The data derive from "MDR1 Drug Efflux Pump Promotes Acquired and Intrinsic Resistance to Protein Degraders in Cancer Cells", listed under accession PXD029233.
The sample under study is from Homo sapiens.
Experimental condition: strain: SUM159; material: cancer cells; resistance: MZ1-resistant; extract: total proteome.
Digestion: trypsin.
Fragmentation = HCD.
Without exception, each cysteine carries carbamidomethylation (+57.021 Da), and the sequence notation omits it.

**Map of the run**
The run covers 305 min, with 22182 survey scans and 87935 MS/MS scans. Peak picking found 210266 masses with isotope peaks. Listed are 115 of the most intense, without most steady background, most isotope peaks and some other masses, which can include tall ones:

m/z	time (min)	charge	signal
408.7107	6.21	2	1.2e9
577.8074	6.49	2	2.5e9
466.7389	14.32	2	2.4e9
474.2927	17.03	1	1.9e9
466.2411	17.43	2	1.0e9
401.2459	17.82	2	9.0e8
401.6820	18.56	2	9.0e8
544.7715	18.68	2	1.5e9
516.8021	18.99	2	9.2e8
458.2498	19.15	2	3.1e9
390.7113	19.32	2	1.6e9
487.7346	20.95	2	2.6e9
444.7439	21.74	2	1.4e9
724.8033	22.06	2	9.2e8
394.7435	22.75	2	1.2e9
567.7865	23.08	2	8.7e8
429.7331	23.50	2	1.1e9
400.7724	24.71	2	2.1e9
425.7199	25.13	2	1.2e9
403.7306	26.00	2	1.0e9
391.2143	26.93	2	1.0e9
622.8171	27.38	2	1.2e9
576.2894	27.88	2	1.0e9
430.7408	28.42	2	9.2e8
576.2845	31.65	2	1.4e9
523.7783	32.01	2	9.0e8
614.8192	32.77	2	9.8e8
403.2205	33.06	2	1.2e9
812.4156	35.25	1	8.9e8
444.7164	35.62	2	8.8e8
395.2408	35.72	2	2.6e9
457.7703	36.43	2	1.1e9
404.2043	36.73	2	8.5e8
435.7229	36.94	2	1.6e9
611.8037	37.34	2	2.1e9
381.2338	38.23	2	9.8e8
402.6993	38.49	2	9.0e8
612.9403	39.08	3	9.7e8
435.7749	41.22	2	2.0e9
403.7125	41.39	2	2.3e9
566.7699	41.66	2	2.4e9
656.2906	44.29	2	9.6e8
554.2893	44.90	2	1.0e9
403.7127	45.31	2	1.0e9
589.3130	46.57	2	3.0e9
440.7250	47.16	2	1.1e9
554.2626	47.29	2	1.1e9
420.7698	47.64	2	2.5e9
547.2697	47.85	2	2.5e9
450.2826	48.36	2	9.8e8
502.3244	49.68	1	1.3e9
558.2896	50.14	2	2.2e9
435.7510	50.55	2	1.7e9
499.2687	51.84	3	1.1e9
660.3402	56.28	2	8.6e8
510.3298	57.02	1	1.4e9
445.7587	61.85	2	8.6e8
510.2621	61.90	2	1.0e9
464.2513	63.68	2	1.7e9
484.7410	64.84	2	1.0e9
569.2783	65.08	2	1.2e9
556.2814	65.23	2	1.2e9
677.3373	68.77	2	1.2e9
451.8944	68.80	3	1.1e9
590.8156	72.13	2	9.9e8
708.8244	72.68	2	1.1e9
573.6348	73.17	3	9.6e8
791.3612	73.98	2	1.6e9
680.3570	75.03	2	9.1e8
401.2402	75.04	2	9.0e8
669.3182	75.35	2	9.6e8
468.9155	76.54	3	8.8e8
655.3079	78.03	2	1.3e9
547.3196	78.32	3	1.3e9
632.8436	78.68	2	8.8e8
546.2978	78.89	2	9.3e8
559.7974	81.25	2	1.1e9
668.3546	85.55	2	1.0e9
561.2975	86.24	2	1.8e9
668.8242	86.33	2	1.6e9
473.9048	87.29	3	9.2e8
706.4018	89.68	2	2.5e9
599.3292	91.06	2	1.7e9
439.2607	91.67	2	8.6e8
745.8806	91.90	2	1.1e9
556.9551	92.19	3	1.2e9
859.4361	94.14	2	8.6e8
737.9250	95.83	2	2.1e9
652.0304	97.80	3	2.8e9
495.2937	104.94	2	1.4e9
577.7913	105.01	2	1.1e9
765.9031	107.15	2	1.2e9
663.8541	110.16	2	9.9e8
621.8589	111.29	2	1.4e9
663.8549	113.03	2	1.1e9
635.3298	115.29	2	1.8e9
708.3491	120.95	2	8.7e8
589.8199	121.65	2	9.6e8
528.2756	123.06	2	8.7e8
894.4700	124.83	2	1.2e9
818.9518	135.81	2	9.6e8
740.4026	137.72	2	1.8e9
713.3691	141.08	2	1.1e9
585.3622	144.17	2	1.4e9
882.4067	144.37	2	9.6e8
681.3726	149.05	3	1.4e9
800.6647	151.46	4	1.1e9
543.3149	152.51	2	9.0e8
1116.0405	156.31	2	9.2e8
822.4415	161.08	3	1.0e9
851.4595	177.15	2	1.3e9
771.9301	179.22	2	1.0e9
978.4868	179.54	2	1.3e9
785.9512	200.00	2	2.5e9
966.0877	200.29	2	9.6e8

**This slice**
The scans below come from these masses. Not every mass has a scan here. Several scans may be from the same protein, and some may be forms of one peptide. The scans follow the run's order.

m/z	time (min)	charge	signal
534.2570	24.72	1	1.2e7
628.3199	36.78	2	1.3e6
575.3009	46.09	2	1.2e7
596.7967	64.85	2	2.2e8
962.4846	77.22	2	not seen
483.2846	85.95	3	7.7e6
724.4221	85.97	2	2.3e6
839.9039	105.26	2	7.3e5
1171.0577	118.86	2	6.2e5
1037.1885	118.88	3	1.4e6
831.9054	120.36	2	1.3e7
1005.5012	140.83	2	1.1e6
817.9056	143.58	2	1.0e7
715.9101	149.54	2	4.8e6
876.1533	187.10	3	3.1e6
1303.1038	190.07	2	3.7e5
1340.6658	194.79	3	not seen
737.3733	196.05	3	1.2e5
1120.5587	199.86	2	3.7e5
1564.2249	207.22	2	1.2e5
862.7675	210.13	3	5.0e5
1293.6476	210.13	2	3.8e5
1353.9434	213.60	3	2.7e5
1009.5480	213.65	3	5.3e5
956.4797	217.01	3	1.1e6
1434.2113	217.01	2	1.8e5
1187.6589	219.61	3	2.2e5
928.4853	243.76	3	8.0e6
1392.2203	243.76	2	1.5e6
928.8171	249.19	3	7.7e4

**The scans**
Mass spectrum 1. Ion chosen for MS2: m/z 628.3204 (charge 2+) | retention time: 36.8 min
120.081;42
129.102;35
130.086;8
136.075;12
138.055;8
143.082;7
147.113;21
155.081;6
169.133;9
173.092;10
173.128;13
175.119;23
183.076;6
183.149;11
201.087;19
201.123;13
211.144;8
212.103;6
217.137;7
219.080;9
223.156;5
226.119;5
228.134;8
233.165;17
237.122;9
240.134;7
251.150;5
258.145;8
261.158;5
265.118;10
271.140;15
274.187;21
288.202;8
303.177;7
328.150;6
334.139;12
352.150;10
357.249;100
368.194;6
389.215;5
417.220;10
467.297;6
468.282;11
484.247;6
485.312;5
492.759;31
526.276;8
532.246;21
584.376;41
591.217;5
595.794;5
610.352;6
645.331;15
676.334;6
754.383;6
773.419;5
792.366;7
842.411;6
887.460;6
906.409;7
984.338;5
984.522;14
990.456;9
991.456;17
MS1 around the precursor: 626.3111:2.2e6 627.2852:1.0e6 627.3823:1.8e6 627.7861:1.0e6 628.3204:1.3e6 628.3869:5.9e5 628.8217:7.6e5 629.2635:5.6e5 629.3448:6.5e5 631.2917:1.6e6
Match: EAAPNEELVQR (confidence 0.99)
Fragment matches: [(173.09, "a2"), (175.12, "y1"), (183.08, "b2-H2O"), (201.09, "b2"), (303.18, "y2"), (484.25, "y8-NH3^2+"), (492.76, "y8^2+"), (773.42, "y6"), (887.46, "y7"), (984.52, "y8")]
Looks chimeric with: EAFNM[Oxidation]IDQNR, 2+, precursor 627.28. Ions: y3 417.22, y4 532.25, y5 645.33, y6 792.37, y7 906.41

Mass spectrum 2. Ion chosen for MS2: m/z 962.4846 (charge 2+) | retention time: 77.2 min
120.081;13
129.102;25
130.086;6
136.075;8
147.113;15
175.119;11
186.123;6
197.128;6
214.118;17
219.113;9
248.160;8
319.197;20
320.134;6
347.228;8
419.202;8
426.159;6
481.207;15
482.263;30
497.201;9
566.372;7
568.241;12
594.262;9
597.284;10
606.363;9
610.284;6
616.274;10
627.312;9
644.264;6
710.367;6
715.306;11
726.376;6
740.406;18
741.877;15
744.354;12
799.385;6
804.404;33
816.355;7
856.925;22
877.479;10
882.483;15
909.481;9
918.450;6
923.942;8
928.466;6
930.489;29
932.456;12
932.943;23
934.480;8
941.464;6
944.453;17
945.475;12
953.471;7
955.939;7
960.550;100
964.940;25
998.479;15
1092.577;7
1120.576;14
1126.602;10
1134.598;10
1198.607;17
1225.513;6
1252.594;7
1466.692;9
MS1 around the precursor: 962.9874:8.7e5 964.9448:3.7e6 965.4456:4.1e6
Match: VNIN[Deamidated]GGAVSLGHPIGM[Oxidation]SGAR (confidence 0.98)
Fragment matches: [(175.12, "y1"), (186.12, "a2"), (214.12, "b2"), (594.26, "y6"), (610.28, "b7-NH3"), (627.31, "b7"), (726.38, "b8"), (740.41, "y8-CH4SO"), (741.88, "y16^2+"), (799.39, "y17^2+"), (804.40, "y8"), (909.48, "b10-NH3"), (930.49, "p-CH4SO^2+"), (934.48, "y10-CH4SO"), (941.46, "y9"), (953.47, "p-H2O^2+"), (998.48, "y10"), (1092.58, "a12"), (1120.58, "b12"), (1134.60, "y12-CH4SO"), (1198.61, "y12")]

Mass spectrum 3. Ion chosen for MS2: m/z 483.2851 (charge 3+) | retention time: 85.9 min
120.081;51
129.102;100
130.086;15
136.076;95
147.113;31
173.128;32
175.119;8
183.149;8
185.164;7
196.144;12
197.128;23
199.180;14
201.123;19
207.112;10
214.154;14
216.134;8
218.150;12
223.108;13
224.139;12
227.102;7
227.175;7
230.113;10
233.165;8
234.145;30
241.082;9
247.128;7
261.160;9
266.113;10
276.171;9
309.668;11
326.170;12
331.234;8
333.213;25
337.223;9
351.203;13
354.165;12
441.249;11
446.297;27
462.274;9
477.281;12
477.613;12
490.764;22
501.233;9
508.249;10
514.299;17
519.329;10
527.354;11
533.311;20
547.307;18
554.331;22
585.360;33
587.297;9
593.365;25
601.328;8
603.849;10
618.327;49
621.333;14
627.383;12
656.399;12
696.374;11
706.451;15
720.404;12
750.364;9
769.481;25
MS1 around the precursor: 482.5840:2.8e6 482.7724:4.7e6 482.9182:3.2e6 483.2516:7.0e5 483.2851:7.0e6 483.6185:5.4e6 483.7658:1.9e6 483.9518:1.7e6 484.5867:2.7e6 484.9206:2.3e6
Match: QLLLSFKPVM[Oxidation]QK (confidence 0.90)
Fragment matches: [(120.08, "imm F"), (129.10, "y1-H2O"), (130.09, "y1-NH3"), (147.11, "y1"), (214.15, "a2"), (224.14, "b2-H2O"), (309.67, "y5^2+"), (337.22, "b3-H2O"), (477.28, "p-H2O^3+"), (477.61, "p-H2O^3+ isotope"), (490.76, "y8^2+"), (547.31, "y9^2+"), (554.33, "y5-CH4SO"), (603.85, "y10^2+"), (618.33, "y5")]
Looks chimeric with: EELFIVSK, 2+, precursor 482.77. Ions: y2 234.15, y3 333.21, y4 446.30, y5 593.37, y6 706.45

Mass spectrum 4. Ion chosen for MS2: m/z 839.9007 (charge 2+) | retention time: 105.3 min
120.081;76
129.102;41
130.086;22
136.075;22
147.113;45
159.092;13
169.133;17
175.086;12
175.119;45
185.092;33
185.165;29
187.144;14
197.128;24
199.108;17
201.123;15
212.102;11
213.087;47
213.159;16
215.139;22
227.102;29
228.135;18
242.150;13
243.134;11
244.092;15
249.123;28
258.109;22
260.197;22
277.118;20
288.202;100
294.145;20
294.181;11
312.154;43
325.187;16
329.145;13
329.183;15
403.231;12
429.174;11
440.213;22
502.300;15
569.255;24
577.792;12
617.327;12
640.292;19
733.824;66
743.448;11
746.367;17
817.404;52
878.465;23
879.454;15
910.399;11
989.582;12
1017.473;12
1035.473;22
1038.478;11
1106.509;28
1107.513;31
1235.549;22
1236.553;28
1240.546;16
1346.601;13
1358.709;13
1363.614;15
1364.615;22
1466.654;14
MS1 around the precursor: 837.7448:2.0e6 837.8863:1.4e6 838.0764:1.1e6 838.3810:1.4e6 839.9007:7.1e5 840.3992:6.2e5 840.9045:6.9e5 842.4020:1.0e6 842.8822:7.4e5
Match: IVPEW[Oxidation]QDYDQEIK (confidence 0.90)
Fragment matches: [(129.10, "y1-H2O"), (130.09, "y1-NH3"), (136.08, "imm Y"), (147.11, "y1"), (159.09, "imm W"), (185.17, "a2"), (213.16, "b2"), (260.20, "y2"), (733.82, "y11^2+"), (1038.48, "y8"), (1240.55, "y9"), (1466.65, "y11")]

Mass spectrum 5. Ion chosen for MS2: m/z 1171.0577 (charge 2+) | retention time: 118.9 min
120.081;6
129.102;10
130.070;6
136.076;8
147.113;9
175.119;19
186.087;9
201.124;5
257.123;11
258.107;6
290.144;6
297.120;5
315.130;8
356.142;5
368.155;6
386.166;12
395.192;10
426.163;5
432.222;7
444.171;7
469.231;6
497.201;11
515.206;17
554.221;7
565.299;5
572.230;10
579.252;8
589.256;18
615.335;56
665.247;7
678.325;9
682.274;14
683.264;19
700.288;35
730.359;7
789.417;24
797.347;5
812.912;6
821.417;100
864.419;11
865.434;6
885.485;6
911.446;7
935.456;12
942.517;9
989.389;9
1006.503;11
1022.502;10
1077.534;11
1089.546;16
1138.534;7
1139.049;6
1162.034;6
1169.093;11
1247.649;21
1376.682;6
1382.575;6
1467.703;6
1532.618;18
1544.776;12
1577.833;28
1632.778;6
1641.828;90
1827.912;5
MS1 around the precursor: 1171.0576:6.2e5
Match: AGQEEGQPPAEGLAAASVVM[Oxidation]AADR (confidence 0.99)
Fragment matches: [(175.12, "y1"), (186.09, "int GQ"), (257.12, "b3"), (258.11, "int QE"), (290.14, "y2"), (297.12, "int GQE-H2O"), (315.13, "int GQE"), (368.16, "b4-H2O"), (386.17, "b4"), (395.19, "int PPAE"), (432.22, "y4"), (444.17, "int GQEE"), (497.20, "b5-H2O"), (515.21, "b5"), (554.22, "b6-H2O"), (565.30, "int PPAEGL"), (572.23, "b6"), (579.25, "y5"), (678.33, "y6"), (682.27, "b7-H2O"), (683.26, "b7-NH3"), (700.29, "b7"), (789.42, "y17-CH4SO^2+"), (797.35, "b8"), (812.91, "y17-NH3^2+"), (821.42, "y17^2+"), (864.42, "y8"), (935.46, "y9"), (1006.50, "y10"), (1077.53, "y11"), (1139.05, "p-CH4SO^2+"), (1162.03, "p-H2O^2+"), (1247.65, "y13"), (1376.68, "y14"), (1544.78, "y16"), (1577.83, "y17-CH4SO"), (1641.83, "y17")]

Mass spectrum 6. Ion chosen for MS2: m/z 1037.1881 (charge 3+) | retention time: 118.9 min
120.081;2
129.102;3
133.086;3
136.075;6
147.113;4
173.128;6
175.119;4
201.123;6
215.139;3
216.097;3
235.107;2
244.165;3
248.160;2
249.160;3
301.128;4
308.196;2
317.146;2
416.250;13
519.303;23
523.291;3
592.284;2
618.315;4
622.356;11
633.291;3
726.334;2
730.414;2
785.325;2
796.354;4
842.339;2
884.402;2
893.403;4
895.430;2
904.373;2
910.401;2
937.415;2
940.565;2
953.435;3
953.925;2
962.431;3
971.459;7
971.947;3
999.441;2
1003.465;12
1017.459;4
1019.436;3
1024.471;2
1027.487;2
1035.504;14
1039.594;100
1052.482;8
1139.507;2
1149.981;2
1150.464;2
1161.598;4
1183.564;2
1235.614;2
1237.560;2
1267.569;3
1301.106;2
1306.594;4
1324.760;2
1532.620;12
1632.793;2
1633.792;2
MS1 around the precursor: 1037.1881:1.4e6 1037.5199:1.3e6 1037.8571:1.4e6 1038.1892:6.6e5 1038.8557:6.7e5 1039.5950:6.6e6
Match: DSAHLM[Oxidation]NGPISQTTSQTSSIPPLSQVPATK (confidence 0.90)
Fragment matches: [(129.10, "y1-H2O"), (147.11, "y1"), (248.16, "y2"), (249.16, "y5-H2O^2+"), (308.20, "int IPP"), (317.15, "int SQT"), (416.25, "y4"), (519.30, "y10^2+"), (523.29, "int PPLSQ"), (622.36, "int PPLSQV"), (726.33, "b14-H2O^2+"), (730.41, "y7"), (785.33, "b7"), (842.34, "b8"), (884.40, "b17-H2O^2+"), (893.40, "b17^2+"), (1052.48, "b10"), (1139.51, "b11"), (1267.57, "b12"), (1324.76, "y13")]

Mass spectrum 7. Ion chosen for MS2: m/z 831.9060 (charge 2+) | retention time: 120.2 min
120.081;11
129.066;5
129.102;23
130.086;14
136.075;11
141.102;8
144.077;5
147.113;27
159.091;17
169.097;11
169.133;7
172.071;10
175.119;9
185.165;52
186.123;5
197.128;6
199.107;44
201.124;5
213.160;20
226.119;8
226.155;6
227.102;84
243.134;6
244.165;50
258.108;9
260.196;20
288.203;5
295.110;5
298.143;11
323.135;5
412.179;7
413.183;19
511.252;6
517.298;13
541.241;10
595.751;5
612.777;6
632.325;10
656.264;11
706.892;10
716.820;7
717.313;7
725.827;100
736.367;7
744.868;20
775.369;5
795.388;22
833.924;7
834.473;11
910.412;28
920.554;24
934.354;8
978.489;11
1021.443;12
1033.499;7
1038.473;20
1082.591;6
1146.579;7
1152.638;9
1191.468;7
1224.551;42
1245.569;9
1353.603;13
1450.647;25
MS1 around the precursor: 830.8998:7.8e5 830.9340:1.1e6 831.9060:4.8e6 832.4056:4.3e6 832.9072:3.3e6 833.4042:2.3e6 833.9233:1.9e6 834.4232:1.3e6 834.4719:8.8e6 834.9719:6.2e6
Relative to scan 4, this peptide measures about 15.99 Da lighter. The peaks in common include that scan's b2, y1, y2 and y8. Moved by the same mass, divided by the ion's charge: that scan's y9 to 1224.55, y11 to 1450.65, y11^2+ to 725.83.
Match: IVPEWQDYDQEIK (confidence 0.99)
Fragment matches: [(129.10, "y1-H2O"), (130.09, "y1-NH3"), (136.08, "imm Y"), (147.11, "y1"), (159.09, "imm W"), (169.13, "int VP-CO"), (185.17, "a2"), (197.13, "int VP"), (199.11, "int PE-CO"), (213.16, "b2"), (227.10, "int PE"), (243.13, "int EI"), (258.11, "int QE"), (260.20, "y2"), (413.18, "int PEW"), (517.30, "y4"), (541.24, "int PEWQ"), (612.78, "y9^2+"), (632.33, "y5"), (656.26, "int PEWQD"), (716.82, "y11-H2O^2+"), (717.31, "y11-NH3^2+"), (725.83, "y11^2+"), (736.37, "b6-NH3"), (775.37, "y12^2+"), (795.39, "y6"), (910.41, "y7"), (1021.44, "y8-NH3"), (1038.47, "y8"), (1224.55, "y9"), (1353.60, "y10"), (1450.65, "y11")]

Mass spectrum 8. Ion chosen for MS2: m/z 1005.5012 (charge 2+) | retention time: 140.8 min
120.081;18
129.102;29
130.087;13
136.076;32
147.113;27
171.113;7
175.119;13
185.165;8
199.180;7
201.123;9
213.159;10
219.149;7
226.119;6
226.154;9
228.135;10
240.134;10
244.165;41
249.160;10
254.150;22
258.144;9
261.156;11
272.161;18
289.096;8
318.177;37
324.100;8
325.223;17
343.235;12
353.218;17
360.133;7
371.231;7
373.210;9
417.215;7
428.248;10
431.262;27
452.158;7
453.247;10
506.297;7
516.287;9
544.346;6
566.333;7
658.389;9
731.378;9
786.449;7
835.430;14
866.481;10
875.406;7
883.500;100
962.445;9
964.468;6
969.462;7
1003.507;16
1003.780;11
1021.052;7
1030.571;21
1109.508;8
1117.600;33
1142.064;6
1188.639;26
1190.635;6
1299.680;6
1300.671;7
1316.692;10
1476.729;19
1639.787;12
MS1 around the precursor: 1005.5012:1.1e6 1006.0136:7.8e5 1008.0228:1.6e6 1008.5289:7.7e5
Match: LGTVYCQASFPGANIIGNK (confidence 0.90)
Fragment matches: [(120.08, "imm F"), (129.10, "y1-H2O"), (130.09, "y1-NH3"), (136.08, "imm Y"), (147.11, "y1"), (171.11, "b2"), (201.12, "int TV"), (226.12, "int PGA"), (228.14, "int NI"), (240.13, "int GTV-H2O"), (244.17, "a3"), (254.15, "b3-H2O"), (258.14, "int GTV"), (261.16, "y2"), (272.16, "b3"), (289.10, "int CQ"), (318.18, "y3"), (324.10, "int YC"), (343.24, "a4"), (353.22, "b4-H2O"), (360.13, "int CQA"), (371.23, "b4"), (431.26, "y4"), (452.16, "int YCQ"), (453.25, "int PGANI"), (516.29, "b5-H2O"), (544.35, "y5"), (566.33, "int PGANII"), (658.39, "y6"), (786.45, "y8"), (866.48, "y9-NH3"), (875.41, "b8-H2O"), (883.50, "y9"), (962.45, "b9-H2O"), (1030.57, "y10"), (1109.51, "b10-H2O"), (1117.60, "y11"), (1188.64, "y12"), (1299.68, "y13-NH3"), (1316.69, "y13"), (1476.73, "y14"), (1639.79, "y15")]

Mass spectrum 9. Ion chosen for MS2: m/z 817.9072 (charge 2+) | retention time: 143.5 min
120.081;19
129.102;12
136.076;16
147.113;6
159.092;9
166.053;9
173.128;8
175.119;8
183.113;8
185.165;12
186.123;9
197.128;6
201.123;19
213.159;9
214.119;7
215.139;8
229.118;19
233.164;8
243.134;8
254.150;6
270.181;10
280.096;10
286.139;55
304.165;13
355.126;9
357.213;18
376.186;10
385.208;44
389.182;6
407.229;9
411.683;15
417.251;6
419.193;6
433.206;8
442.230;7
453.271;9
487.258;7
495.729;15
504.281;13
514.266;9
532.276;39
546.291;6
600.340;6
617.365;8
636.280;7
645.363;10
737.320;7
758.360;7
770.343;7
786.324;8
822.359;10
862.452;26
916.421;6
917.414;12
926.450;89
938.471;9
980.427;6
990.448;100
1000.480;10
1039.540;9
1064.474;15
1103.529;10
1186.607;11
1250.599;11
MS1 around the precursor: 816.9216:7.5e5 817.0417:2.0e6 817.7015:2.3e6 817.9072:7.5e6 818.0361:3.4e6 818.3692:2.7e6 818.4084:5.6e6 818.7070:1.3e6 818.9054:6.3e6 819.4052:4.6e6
Match: DLGVFIPAPM[Oxidation]AQGM[Oxidation]R (confidence 0.99)
Fragment matches: [(120.08, "imm F"), (175.12, "y1"), (201.12, "a2"), (229.12, "b2"), (270.18, "int LGV"), (286.14, "b3"), (304.17, "int GVF"), (357.21, "a4"), (385.21, "b4"), (411.68, "y7^2+"), (417.25, "int LGVF"), (495.73, "y9^2+"), (504.28, "a5"), (514.27, "b5-H2O"), (532.28, "b5"), (617.37, "a6"), (645.36, "b6"), (758.36, "y7-CH4SO"), (822.36, "y7"), (926.45, "y9-CH4SO"), (990.45, "y9"), (1039.54, "y10-CH4SO"), (1103.53, "y10"), (1186.61, "y11-CH4SO"), (1250.60, "y11")]

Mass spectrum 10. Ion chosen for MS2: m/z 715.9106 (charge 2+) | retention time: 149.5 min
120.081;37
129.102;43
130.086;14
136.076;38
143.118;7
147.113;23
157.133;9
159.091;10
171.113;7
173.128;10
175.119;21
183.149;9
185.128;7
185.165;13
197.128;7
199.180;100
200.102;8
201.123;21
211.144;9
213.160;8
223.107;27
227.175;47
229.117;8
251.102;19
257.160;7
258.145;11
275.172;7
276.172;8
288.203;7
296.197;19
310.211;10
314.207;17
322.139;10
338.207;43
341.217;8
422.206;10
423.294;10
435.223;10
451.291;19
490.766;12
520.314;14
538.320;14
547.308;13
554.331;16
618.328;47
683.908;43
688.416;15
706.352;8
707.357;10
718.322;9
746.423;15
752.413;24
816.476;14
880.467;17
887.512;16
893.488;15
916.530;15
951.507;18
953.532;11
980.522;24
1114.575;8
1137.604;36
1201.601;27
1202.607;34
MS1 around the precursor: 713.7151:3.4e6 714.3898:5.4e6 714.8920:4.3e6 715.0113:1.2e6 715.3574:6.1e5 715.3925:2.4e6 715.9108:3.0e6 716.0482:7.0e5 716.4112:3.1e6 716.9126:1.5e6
Against scan 3, the neutral mass is about 17.03 Da lighter. The peaks in common include that scan's y1, y5, y8^2+ and y9^2+.
Match: [Gln->pyro-Glu]-QLLLSFKPVM[Oxidation]QK (confidence 0.99)
Fragment matches: [(120.08, "imm F"), (129.10, "y1-H2O"), (130.09, "y1-NH3"), (147.11, "y1"), (197.13, "a2"), (257.16, "y2-H2O"), (258.15, "y2-NH3"), (275.17, "y2"), (310.21, "a3"), (338.21, "b3"), (422.21, "y3"), (423.29, "a4"), (451.29, "b4"), (490.77, "y8^2+"), (520.31, "b5-H2O"), (538.32, "b5"), (547.31, "y9^2+"), (554.33, "y5-CH4SO"), (618.33, "y5"), (683.91, "p-CH4SO^2+"), (746.42, "y6"), (893.49, "y7"), (916.53, "y8-CH4SO"), (980.52, "y8")]
Looks chimeric with: IISYAQGFM[Oxidation]LLR, 2+, precursor 714.39. Ions: y1 175.12, b2 227.18, y2 288.20, b3 314.21, y6 752.41, y7 880.47, y8 951.51, y9 1114.58, y10 1201.60

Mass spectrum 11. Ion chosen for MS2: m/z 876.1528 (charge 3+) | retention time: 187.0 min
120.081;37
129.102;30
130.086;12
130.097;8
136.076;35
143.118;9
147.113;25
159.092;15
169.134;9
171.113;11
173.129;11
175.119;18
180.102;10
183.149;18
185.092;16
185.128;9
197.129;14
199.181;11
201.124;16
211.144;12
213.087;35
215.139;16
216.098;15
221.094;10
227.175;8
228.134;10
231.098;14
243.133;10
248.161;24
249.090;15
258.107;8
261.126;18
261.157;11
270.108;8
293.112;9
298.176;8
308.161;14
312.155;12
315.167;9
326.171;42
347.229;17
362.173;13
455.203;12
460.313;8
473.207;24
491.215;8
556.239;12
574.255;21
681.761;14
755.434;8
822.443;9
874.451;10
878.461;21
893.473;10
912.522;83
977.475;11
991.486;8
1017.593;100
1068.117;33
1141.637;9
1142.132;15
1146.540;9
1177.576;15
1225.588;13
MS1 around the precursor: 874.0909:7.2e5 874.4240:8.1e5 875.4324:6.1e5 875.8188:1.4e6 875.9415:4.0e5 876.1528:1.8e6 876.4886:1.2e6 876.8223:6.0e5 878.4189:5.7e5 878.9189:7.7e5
Match: ETLM[Oxidation]TPIPFARPQDLGPTIAIVTK as its M+1 isotope (confidence 0.90)
Fragment matches: [(120.08, "imm F"), (129.10, "y1-H2O"), (130.09, "y1-NH3"), (143.12, "int LG-CO"), (147.11, "y1"), (171.11, "int LG"), (173.13, "int VT-CO"), (183.15, "int PI-CO"), (185.13, "int IA"), (197.13, "int TL-H2O"), (201.12, "int VT"), (211.14, "int PI"), (213.09, "b2-H2O"), (215.14, "int TL"), (221.09, "int M[Oxidation]T-CO"), (231.10, "b2"), (248.16, "y2"), (249.09, "int M[Oxidation]T"), (261.13, "int LM[Oxidation]"), (326.17, "b3-H2O"), (347.23, "y3"), (362.17, "int TLM[Oxidation]"), (460.31, "y4"), (473.21, "b4-H2O"), (491.22, "b4"), (574.26, "b5-H2O"), (912.52, "y17^2+"), (1017.59, "y19^2+"), (1068.12, "y20^2+"), (1141.64, "y21^2+"), (1142.13, "y21^2+ isotope")]

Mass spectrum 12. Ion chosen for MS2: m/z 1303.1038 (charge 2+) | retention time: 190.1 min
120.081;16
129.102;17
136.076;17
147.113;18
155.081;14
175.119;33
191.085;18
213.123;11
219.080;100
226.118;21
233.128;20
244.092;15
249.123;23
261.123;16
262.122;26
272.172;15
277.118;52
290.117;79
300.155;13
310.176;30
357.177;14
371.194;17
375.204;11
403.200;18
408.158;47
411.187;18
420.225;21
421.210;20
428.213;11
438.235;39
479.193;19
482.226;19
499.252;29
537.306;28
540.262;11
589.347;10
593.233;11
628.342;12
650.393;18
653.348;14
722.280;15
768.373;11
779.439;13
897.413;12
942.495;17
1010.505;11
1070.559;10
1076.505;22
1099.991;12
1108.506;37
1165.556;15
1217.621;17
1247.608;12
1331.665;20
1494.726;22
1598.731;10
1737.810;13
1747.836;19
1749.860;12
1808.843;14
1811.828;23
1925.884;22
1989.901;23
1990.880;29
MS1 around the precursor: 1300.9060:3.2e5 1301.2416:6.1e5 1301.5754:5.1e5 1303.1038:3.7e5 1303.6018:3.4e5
Match: EFIPYM[Oxidation]ANEYNFQYELVQYK (confidence 0.99)
Fragment matches: [(120.08, "imm F"), (129.10, "y1-H2O"), (136.08, "imm Y"), (147.11, "y1"), (249.12, "a2"), (277.12, "b2"), (310.18, "y2"), (408.16, "int PYM[Oxidation]"), (420.23, "y3-H2O"), (421.21, "y3-NH3"), (438.24, "y3"), (479.19, "int PYM[Oxidation]A"), (537.31, "y4"), (650.39, "y5"), (722.28, "int PYM[Oxidation]ANE"), (779.44, "y6"), (942.50, "y7"), (1070.56, "y8"), (1076.51, "y17-CH4SO^2+"), (1099.99, "y17-NH3^2+"), (1108.51, "y17^2+"), (1217.62, "y9"), (1331.67, "y10"), (1494.73, "y11"), (1737.81, "y13"), (1808.84, "y14")]

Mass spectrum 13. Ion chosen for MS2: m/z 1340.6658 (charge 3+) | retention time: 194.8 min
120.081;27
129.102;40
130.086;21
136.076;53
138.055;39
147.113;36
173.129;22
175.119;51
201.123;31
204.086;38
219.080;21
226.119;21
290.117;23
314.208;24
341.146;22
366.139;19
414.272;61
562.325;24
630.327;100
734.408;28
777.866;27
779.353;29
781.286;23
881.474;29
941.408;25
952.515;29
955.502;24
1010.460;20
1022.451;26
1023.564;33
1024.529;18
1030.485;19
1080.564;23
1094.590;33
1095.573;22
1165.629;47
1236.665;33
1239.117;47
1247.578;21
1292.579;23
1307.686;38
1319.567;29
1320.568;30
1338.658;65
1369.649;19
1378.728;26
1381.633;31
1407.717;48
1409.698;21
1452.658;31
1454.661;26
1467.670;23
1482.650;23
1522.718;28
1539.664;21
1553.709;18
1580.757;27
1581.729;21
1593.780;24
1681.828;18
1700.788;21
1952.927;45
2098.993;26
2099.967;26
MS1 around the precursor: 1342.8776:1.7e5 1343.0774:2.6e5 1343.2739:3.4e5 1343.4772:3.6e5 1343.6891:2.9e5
Match: TVLVTTNLAPHGGDLTEDNM[Oxidation]ETENAAAAAAAAFTASSQLK as its M+2 isotope (confidence 0.30); or TVLVTTNLAPHGGDLTEDN[Deamidated]M[Oxidation]ETENAAAAAAAAFTASSQLK as its M+1 isotope (confidence 0.25); or TVLVTTNLAPHGGDLTEDNM[Oxidation]ETEN[Deamidated]AAAAAAAAFTASSQLK as its M+1 isotope (confidence 0.25)
Either deamidation, or the instrument picked a heavier isotope.
Fragment matches for the leading candidate: [(120.08, "imm F"), (129.10, "y1-H2O"), (130.09, "y1-NH3"), (147.11, "y1"), (173.13, "a2"), (201.12, "b2"), (314.21, "b3"), (562.33, "y5"), (734.41, "y7"), (881.47, "y8"), (952.52, "y9"), (1023.56, "y10"), (1094.59, "y11"), (1165.63, "y12"), (1236.67, "y13"), (1307.69, "y14"), (1378.73, "y15")]

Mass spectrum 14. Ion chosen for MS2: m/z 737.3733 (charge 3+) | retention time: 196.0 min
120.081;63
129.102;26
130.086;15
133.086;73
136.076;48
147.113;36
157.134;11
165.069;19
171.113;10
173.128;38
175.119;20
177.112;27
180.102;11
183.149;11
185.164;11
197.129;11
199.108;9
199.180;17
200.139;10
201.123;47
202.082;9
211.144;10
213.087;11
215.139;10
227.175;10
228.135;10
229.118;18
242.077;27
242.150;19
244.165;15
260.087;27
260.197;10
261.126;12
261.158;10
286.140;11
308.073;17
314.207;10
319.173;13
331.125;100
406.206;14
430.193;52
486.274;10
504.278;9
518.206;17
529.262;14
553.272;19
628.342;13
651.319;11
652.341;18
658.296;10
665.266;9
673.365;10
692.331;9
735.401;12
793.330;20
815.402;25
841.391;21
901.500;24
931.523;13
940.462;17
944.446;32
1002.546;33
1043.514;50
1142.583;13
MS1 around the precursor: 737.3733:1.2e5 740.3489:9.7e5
Match: M[Oxidation]CPIFQISNVTGENLDLLK as its M+2 isotope (confidence 0.45); or M[Oxidation]CPIFQISN[Deamidated]VTGENLDLLK as its M+1 isotope (confidence 0.45)
Either deamidation, or the instrument picked a heavier isotope.
Fragment matches for the leading candidate: [(120.08, "imm F"), (129.10, "y1-H2O"), (130.09, "y1-NH3"), (147.11, "y1"), (260.20, "y2"), (308.07, "b2"), (518.21, "b4"), (793.33, "b6"), (901.50, "y8"), (1002.55, "y9")]

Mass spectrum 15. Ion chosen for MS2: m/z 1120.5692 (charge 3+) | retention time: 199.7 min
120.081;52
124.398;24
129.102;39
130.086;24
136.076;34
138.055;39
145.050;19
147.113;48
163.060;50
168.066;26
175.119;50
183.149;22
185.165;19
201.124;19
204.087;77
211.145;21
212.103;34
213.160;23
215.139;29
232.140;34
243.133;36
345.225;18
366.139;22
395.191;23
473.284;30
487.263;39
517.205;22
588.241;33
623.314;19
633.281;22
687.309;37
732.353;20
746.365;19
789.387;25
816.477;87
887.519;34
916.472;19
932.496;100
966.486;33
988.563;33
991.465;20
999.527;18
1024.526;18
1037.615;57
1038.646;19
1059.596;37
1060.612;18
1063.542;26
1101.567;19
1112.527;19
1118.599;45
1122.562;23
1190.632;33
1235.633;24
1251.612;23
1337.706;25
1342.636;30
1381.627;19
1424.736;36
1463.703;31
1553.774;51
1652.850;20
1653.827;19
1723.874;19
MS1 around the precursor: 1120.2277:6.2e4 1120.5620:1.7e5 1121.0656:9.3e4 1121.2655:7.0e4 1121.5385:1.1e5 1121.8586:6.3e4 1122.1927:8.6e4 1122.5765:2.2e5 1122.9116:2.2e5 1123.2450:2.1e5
Match: IVIFTQGRDDTIM[Oxidation]ATESEVTAFAVLDQDQK as its M+2 isotope (confidence 0.90)
Fragment matches: [(120.08, "imm F"), (129.10, "y1-H2O"), (130.09, "y1-NH3"), (147.11, "y1"), (185.17, "a2"), (213.16, "b2"), (633.28, "y5"), (746.37, "y6"), (916.47, "y8"), (991.47, "y18-NH3^2+"), (1063.54, "y9"), (1235.63, "y11")]

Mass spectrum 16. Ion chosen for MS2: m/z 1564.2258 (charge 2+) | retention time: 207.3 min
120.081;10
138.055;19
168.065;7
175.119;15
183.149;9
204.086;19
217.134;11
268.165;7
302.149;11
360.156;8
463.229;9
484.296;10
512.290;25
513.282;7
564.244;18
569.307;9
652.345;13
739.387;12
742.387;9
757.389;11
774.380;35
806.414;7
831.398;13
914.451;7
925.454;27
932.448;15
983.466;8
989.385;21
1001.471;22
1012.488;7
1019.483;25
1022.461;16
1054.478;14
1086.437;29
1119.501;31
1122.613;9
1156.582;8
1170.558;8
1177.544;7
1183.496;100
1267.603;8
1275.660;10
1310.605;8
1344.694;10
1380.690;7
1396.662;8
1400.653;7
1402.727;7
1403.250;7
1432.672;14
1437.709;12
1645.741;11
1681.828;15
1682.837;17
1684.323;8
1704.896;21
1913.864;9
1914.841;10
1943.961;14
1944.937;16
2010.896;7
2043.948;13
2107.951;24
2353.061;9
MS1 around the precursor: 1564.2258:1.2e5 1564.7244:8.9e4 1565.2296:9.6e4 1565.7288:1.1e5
Match: FDPFGPIGTSPPGPNPDHLPPPGYDDM[Oxidation]YL as its M+1 isotope (confidence 0.90); or FDPFGPIGTSPPGPNPDHLPPP[Oxidation]GYDDMYL as its M+1 isotope (confidence 0.10)
Positional isomers that this scan does not fully resolve.
Fragment matches for the leading candidate: [(120.08, "imm F"), (268.17, "int GPI"), (302.15, "int PFG"), (360.16, "b3"), (463.23, "int PDHL"), (512.29, "int PFGPI"), (564.24, "b5"), (569.31, "int PFGPIG"), (774.38, "b7"), (831.40, "b8"), (914.45, "b9-H2O"), (932.45, "b9"), (989.39, "y8"), (1001.47, "b10-H2O"), (1012.49, "b20-NH3^2+"), (1019.48, "b10"), (1054.48, "y19^2+"), (1086.44, "y9"), (1119.50, "y10-CH4SO"), (1183.50, "y10"), (1310.61, "y25^2+"), (1432.67, "y27^2+"), (1645.74, "y14"), (1913.86, "y17"), (1943.96, "b19"), (2010.90, "y18"), (2043.95, "y19-CH4SO"), (2107.95, "y19"), (2353.06, "y22")]

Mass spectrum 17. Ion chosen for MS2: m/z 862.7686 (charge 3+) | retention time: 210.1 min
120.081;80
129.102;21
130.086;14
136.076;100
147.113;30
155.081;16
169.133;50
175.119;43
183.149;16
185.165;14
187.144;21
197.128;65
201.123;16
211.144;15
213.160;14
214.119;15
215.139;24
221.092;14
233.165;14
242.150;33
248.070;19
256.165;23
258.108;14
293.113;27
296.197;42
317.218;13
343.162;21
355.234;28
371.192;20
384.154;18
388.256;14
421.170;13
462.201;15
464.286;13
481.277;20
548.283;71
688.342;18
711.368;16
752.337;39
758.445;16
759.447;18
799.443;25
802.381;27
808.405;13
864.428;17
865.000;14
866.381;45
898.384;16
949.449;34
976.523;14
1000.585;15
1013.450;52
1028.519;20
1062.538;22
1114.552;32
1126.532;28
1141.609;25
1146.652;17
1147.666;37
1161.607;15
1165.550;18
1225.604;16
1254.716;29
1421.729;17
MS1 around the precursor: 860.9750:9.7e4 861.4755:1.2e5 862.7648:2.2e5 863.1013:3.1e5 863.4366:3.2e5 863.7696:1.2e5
Match: GYYEQTGVGPLPVVLFNGM[Oxidation]PFER (confidence 0.90)
Fragment matches: [(120.08, "imm F"), (136.08, "imm Y"), (175.12, "y1"), (214.12, "int GVG"), (221.09, "b2"), (296.20, "int PVV"), (384.15, "b3"), (421.17, "int YEQ"), (548.28, "y4"), (688.34, "y6-CH4SO"), (711.37, "y12^2+"), (752.34, "y6"), (802.38, "y7-CH4SO"), (866.38, "y7"), (898.38, "b8"), (949.45, "y8-CH4SO"), (1013.45, "y8"), (1062.54, "y9-CH4SO"), (1126.53, "y9"), (1161.61, "y10-CH4SO"), (1165.55, "b11"), (1225.60, "y10"), (1421.73, "y12")]

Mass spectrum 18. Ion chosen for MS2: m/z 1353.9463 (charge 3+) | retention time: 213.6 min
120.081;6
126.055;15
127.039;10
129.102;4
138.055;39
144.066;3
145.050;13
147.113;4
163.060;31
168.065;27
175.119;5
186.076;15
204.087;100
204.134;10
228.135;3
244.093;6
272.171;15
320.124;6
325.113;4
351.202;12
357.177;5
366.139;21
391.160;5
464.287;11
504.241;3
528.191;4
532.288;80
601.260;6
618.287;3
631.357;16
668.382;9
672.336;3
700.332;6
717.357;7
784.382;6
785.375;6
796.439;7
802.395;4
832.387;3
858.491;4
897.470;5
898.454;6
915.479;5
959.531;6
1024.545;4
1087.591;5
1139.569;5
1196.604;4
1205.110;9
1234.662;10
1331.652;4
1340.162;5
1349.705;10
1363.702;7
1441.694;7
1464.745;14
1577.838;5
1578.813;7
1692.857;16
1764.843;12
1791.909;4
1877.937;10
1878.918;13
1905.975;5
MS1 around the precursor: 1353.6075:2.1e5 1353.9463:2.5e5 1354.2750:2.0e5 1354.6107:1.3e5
Match: GTEVN[Glycan:HexNAc2Hex6]TTVIGENDPIDEVQGFLFGK as its M+2 isotope (confidence 0.90)
Fragment matches: [(120.08, "imm F"), (129.10, "y1-H2O"), (138.06, "oxonium HexNAc fragment"), (144.07, "oxonium HexNAc fragment"), (147.11, "y1"), (168.07, "oxonium HexNAc-2H2O"), (186.08, "oxonium HexNAc-H2O"), (204.09, "oxonium HexNAc"), (204.13, "y2"), (228.14, "int VQ"), (244.09, "int EN"), (351.20, "y3"), (357.18, "int EVQ"), (366.14, "oxonium HexHexNAc"), (464.29, "y4"), (528.19, "oxonium Hex2HexNAc"), (668.38, "y6"), (784.38, "b8-H2O"), (785.38, "b8-NH3"), (796.44, "y7"), (802.40, "b8"), (897.47, "b9-H2O"), (898.45, "b9-NH3"), (915.48, "b9"), (1024.55, "y9"), (1139.57, "y10"), (1196.60, "y22^2+"), (1340.16, "Y0^2+"), (1349.71, "y12"), (1441.69, "Y1^2+"), (1464.75, "y13"), (1764.84, "y16"), (1877.94, "y17")]

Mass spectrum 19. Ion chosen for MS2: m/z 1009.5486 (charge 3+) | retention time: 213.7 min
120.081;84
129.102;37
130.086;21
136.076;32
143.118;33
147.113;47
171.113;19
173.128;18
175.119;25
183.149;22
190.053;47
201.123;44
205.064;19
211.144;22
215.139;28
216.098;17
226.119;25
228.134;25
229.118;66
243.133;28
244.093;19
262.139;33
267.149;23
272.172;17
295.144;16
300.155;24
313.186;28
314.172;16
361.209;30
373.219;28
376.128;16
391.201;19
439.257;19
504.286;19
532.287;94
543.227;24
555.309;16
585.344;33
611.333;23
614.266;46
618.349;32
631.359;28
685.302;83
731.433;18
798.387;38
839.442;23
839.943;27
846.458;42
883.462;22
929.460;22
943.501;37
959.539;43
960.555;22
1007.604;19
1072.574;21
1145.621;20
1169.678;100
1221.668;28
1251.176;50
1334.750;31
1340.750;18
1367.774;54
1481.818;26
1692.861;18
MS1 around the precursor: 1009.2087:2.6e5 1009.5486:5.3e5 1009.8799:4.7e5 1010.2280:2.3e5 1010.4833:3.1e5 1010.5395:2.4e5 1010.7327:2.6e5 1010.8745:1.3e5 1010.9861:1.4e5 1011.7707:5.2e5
Match: VEAPQALRENILFGM[Oxidation]GNPLLDISAVVDK as its M+1 isotope (confidence 0.98)
Fragment matches: [(120.08, "imm F"), (129.10, "y1-H2O"), (130.09, "y1-NH3"), (147.11, "y1"), (201.12, "a2"), (229.12, "b2"), (262.14, "y2"), (300.16, "b3"), (313.19, "int QAL"), (314.17, "int VVD"), (361.21, "y3"), (376.13, "int GM[Oxidation]GN"), (439.26, "int PLLD"), (585.34, "y11^2+"), (611.33, "b11^2+"), (618.35, "y6"), (731.43, "y7"), (846.46, "y8"), (959.54, "y9"), (1169.68, "y11"), (1221.67, "b11"), (1251.18, "y23^2+"), (1334.75, "b12"), (1340.75, "y13"), (1481.82, "b13")]

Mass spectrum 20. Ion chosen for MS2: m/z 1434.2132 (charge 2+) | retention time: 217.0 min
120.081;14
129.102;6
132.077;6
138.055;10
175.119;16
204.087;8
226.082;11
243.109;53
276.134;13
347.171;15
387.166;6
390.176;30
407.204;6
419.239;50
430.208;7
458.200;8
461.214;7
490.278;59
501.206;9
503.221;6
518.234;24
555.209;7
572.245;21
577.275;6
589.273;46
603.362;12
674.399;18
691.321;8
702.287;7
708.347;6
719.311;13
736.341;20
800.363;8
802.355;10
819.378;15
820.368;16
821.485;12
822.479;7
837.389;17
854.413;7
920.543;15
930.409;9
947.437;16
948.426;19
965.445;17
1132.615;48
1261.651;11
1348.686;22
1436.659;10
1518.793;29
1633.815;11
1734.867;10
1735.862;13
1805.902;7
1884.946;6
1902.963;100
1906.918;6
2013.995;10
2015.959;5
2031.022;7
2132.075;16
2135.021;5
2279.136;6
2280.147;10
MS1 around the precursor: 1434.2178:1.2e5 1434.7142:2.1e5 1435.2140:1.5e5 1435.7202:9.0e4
Match: NQFQAFTQPATDGLSEPDVFAIAPFR (confidence 0.99)
Fragment matches: [(120.08, "imm F"), (175.12, "y1"), (226.08, "b2-NH3"), (243.11, "b2"), (276.13, "int QF"), (347.17, "int FQA"), (390.18, "b3"), (419.24, "y3"), (490.28, "y4"), (501.21, "b4-NH3"), (518.23, "b4"), (572.25, "b5-NH3"), (589.27, "b5"), (603.36, "y5"), (674.40, "y6"), (708.35, "a6"), (719.31, "b6-NH3"), (736.34, "b6"), (819.38, "b7-H2O"), (820.37, "b7-NH3"), (837.39, "b7"), (920.54, "y8"), (947.44, "b8-H2O"), (948.43, "b8-NH3"), (965.45, "b8"), (1132.62, "y10"), (1261.65, "y11"), (1348.69, "y12"), (1518.79, "y14"), (1633.82, "y15"), (1734.87, "y16"), (1735.86, "y16 isotope"), (1805.90, "y17"), (1884.95, "y18-H2O"), (1902.96, "y18"), (2014.00, "y19-NH3"), (2031.02, "y19"), (2132.08, "y20"), (2279.14, "y21"), (2280.15, "y21 isotope")]

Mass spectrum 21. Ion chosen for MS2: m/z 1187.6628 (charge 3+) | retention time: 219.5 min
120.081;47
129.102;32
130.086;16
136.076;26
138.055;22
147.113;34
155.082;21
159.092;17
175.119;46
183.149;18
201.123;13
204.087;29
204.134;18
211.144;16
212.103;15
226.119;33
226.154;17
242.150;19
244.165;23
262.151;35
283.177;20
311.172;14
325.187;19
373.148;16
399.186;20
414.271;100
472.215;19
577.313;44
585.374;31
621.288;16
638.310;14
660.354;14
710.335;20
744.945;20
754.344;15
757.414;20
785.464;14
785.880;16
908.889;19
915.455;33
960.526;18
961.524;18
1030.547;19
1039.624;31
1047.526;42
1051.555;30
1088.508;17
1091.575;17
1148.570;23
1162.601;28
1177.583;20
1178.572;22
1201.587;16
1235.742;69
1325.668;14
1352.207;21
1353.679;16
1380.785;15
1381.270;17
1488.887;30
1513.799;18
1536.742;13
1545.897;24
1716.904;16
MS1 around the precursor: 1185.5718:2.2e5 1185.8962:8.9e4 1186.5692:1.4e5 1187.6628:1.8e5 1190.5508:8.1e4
Match: ATSGPAAM[Oxidation]ASQVLTQSAQLALGPGVPVPQLTSVPLGK as its M+2 isotope (confidence 0.90)
Fragment matches: [(129.10, "y1-H2O"), (130.09, "y1-NH3"), (147.11, "y1"), (155.08, "b2-H2O"), (204.13, "y2"), (212.10, "int GPG"), (226.12, "int GPA"), (242.15, "int ALG"), (311.17, "int GPGV"), (325.19, "int VPQ"), (414.27, "y4"), (744.95, "y15^2+"), (1039.62, "y10"), (1088.51, "b12"), (1201.59, "b13"), (1235.74, "y12"), (1488.89, "y15"), (1545.90, "y16")]

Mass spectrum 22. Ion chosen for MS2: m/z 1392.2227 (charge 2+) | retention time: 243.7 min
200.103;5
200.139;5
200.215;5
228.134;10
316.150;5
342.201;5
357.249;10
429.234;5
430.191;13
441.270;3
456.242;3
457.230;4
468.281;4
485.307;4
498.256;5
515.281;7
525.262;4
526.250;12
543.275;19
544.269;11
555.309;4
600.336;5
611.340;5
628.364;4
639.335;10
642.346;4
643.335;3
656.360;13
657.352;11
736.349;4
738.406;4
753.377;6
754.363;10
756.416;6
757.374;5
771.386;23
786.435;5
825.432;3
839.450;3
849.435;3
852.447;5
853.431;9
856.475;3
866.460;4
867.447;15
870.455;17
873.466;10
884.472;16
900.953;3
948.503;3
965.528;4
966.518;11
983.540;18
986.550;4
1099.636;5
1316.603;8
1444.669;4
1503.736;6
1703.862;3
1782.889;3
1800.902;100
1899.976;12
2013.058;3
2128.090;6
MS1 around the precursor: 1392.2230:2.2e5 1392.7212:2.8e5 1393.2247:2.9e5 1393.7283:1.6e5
Match: NLSDLIDLVPSLCEDLLSSVDQPLK (confidence 0.99)
Fragment matches: [(200.14, "a2"), (228.13, "b2"), (316.15, "int LSD"), (342.20, "int DLI"), (357.25, "y3"), (429.23, "int LSDL"), (430.19, "b4"), (441.27, "int IDLV"), (457.23, "int DLID"), (468.28, "y4-NH3"), (485.31, "y4"), (515.28, "a5"), (525.26, "b5-H2O"), (526.25, "b5-NH3"), (543.28, "b5"), (600.34, "y5"), (628.36, "a6"), (639.34, "b6-NH3"), (656.36, "b6"), (753.38, "b7-H2O"), (754.36, "b7-NH3"), (771.39, "b7"), (786.44, "y7"), (856.48, "a8"), (866.46, "b8-H2O"), (867.45, "b8-NH3"), (873.47, "y8"), (884.47, "b8"), (900.95, "y16^2+"), (965.53, "b9-H2O"), (966.52, "b9-NH3"), (983.54, "b9"), (986.55, "y9"), (1099.64, "y10"), (1503.74, "y13"), (1703.86, "y15"), (1782.89, "y16-H2O"), (1800.90, "y16"), (1899.98, "y17"), (2013.06, "y18"), (2128.09, "y19")]

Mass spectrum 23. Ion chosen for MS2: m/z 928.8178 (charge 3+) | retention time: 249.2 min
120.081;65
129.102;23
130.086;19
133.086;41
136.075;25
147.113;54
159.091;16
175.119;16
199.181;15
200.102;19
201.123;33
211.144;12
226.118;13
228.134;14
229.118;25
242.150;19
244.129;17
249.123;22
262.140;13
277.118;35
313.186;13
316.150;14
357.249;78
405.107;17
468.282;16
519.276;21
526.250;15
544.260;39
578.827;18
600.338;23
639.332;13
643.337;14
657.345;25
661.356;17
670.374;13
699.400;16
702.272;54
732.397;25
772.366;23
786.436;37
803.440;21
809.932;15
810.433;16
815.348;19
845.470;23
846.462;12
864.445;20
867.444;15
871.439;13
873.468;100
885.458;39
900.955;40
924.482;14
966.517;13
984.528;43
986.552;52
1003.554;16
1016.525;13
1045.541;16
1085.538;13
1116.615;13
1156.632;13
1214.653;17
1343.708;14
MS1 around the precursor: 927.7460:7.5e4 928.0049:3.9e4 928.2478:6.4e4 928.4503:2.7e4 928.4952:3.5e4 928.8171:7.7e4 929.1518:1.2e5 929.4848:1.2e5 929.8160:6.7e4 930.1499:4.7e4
Compared with scan 22, the neutral mass is about 1.00 Da heavier. The peaks in common include scan 22's y3, y5, y7, y8, y9 and y16^2+. Moved by the same mass: that scan's b6 to 657.35, b8 to 885.46, b9 to 984.53.
Match: N[Deamidated]LSDLIDLVPSLCEDLLSSVDQPLK (confidence 0.98)
Fragment matches: [(129.10, "y1-H2O"), (130.09, "y1-NH3"), (147.11, "y1"), (201.12, "a2"), (211.14, "int PL"), (226.12, "int QP"), (229.12, "b2"), (316.15, "b3"), (357.25, "y3"), (405.11, "int CED"), (468.28, "y4-NH3"), (526.25, "b5-H2O"), (544.26, "b5"), (600.34, "y5"), (639.33, "b6-H2O"), (657.35, "b6"), (699.40, "y6"), (702.27, "int PSLCED"), (772.37, "b7"), (786.44, "y7"), (867.44, "b8-H2O"), (873.47, "y8"), (885.46, "b8"), (900.96, "y16^2+"), (966.52, "b9-H2O"), (984.53, "b9"), (986.55, "y9"), (1214.65, "y11"), (1343.71, "y12")]

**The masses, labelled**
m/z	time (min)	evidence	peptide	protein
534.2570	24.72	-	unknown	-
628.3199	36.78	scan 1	EAAPNEELVQR	TSEN2
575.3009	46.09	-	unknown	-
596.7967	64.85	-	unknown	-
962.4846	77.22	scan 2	VNIN[Deamidated]GGAVSLGHPIGM[Oxidation]SGAR	ACAT1
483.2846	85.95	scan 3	QLLLSFKPVM[Oxidation]QK	EIF4G2
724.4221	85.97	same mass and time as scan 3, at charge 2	QLLLSFKPVM[Oxidation]QK	EIF4G2
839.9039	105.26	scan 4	IVPEW[Oxidation]QDYDQEIK	UGGT1
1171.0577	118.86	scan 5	AGQEEGQPPAEGLAAASVVM[Oxidation]AADR	TSPYL1
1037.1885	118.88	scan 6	DSAHLM[Oxidation]NGPISQTTSQTSSIPPLSQVPATK	LARP4B
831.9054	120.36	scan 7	IVPEWQDYDQEIK	UGGT1
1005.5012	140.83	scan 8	LGTVYCQASFPGANIIGNK	NR3C1
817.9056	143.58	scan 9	DLGVFIPAPM[Oxidation]AQGM[Oxidation]R	EIF4G2
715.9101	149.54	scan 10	[Gln->pyro-Glu]-QLLLSFKPVM[Oxidation]QK	EIF4G2
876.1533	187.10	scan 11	ETLM[Oxidation]TPIPFARPQDLGPTIAIVTK as its M+1 isotope	TBC1D5
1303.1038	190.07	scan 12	EFIPYM[Oxidation]ANEYNFQYELVQYK	UGGT1
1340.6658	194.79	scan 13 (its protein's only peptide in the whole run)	TVLVTTNLAPHGGDLTEDNM[Oxidation]ETENAAAAAAAAFTASSQLK as its M+2 isotope (uncertain)	GMEB2 (rests on one peptide)
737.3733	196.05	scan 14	M[Oxidation]CPIFQISNVTGENLDLLK as its M+2 isotope (uncertain)	GTPBP1
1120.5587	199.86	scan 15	IVIFTQGRDDTIM[Oxidation]ATESEVTAFAVLDQDQK as its M+2 isotope	ADK
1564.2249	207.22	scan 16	FDPFGPIGTSPPGPNPDHLPPPGYDDM[Oxidation]YL as its M+1 isotope (site uncertain)	PSMF1
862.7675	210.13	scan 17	GYYEQTGVGPLPVVLFNGM[Oxidation]PFER	UGGT1
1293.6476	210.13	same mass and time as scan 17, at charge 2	GYYEQTGVGPLPVVLFNGM[Oxidation]PFER	UGGT1
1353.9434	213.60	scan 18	GTEVN[Glycan:HexNAc2Hex6]TTVIGENDPIDEVQGFLFGK as its M+2 isotope	UGGT1
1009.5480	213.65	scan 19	VEAPQALRENILFGM[Oxidation]GNPLLDISAVVDK as its M+1 isotope	ADK
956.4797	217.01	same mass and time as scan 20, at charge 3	NQFQAFTQPATDGLSEPDVFAIAPFR	Uncharacterized protein FLJ45252 (Q6ZSR9)
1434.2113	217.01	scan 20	NQFQAFTQPATDGLSEPDVFAIAPFR	Uncharacterized protein FLJ45252 (Q6ZSR9)
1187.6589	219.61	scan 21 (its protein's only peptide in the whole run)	ATSGPAAM[Oxidation]ASQVLTQSAQLALGPGVPVPQLTSVPLGK as its M+2 isotope	GMEB2 (rests on one peptide)
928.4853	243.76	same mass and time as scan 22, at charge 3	NLSDLIDLVPSLCEDLLSSVDQPLK	CAPZB
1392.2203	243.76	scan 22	NLSDLIDLVPSLCEDLLSSVDQPLK	CAPZB
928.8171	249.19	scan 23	N[Deamidated]LSDLIDLVPSLCEDLLSSVDQPLK	CAPZB

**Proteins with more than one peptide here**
- Scans 3, 9 and 10: 2 peptides of Eukaryotic translation initiation factor 4 gamma 2 (EIF4G2, P78344). These scans cover residues 333-347 and 807-818 of its 907 residues.
- Scans 4, 7, 12, 17 and 18: 4 peptides of UDP-glucose:glycoprotein glucosyltransferase 1 (UGGT1, Q9NYU2). These scans cover residues 265-289, 621-643, 1301-1320 and 1509-1521 of its 1555 residues.
- Scans 13 and 21: 2 peptides of Glucocorticoid modulatory element-binding protein 2 (GMEB2, Q9UKD1). These scans cover residues 33-72 and 364-400 of its 530 residues.
- Scans 15 and 19: 2 peptides of Adenosine kinase (ADK, P55263). These scans cover residues 15-42 and 278-307 of its 362 residues.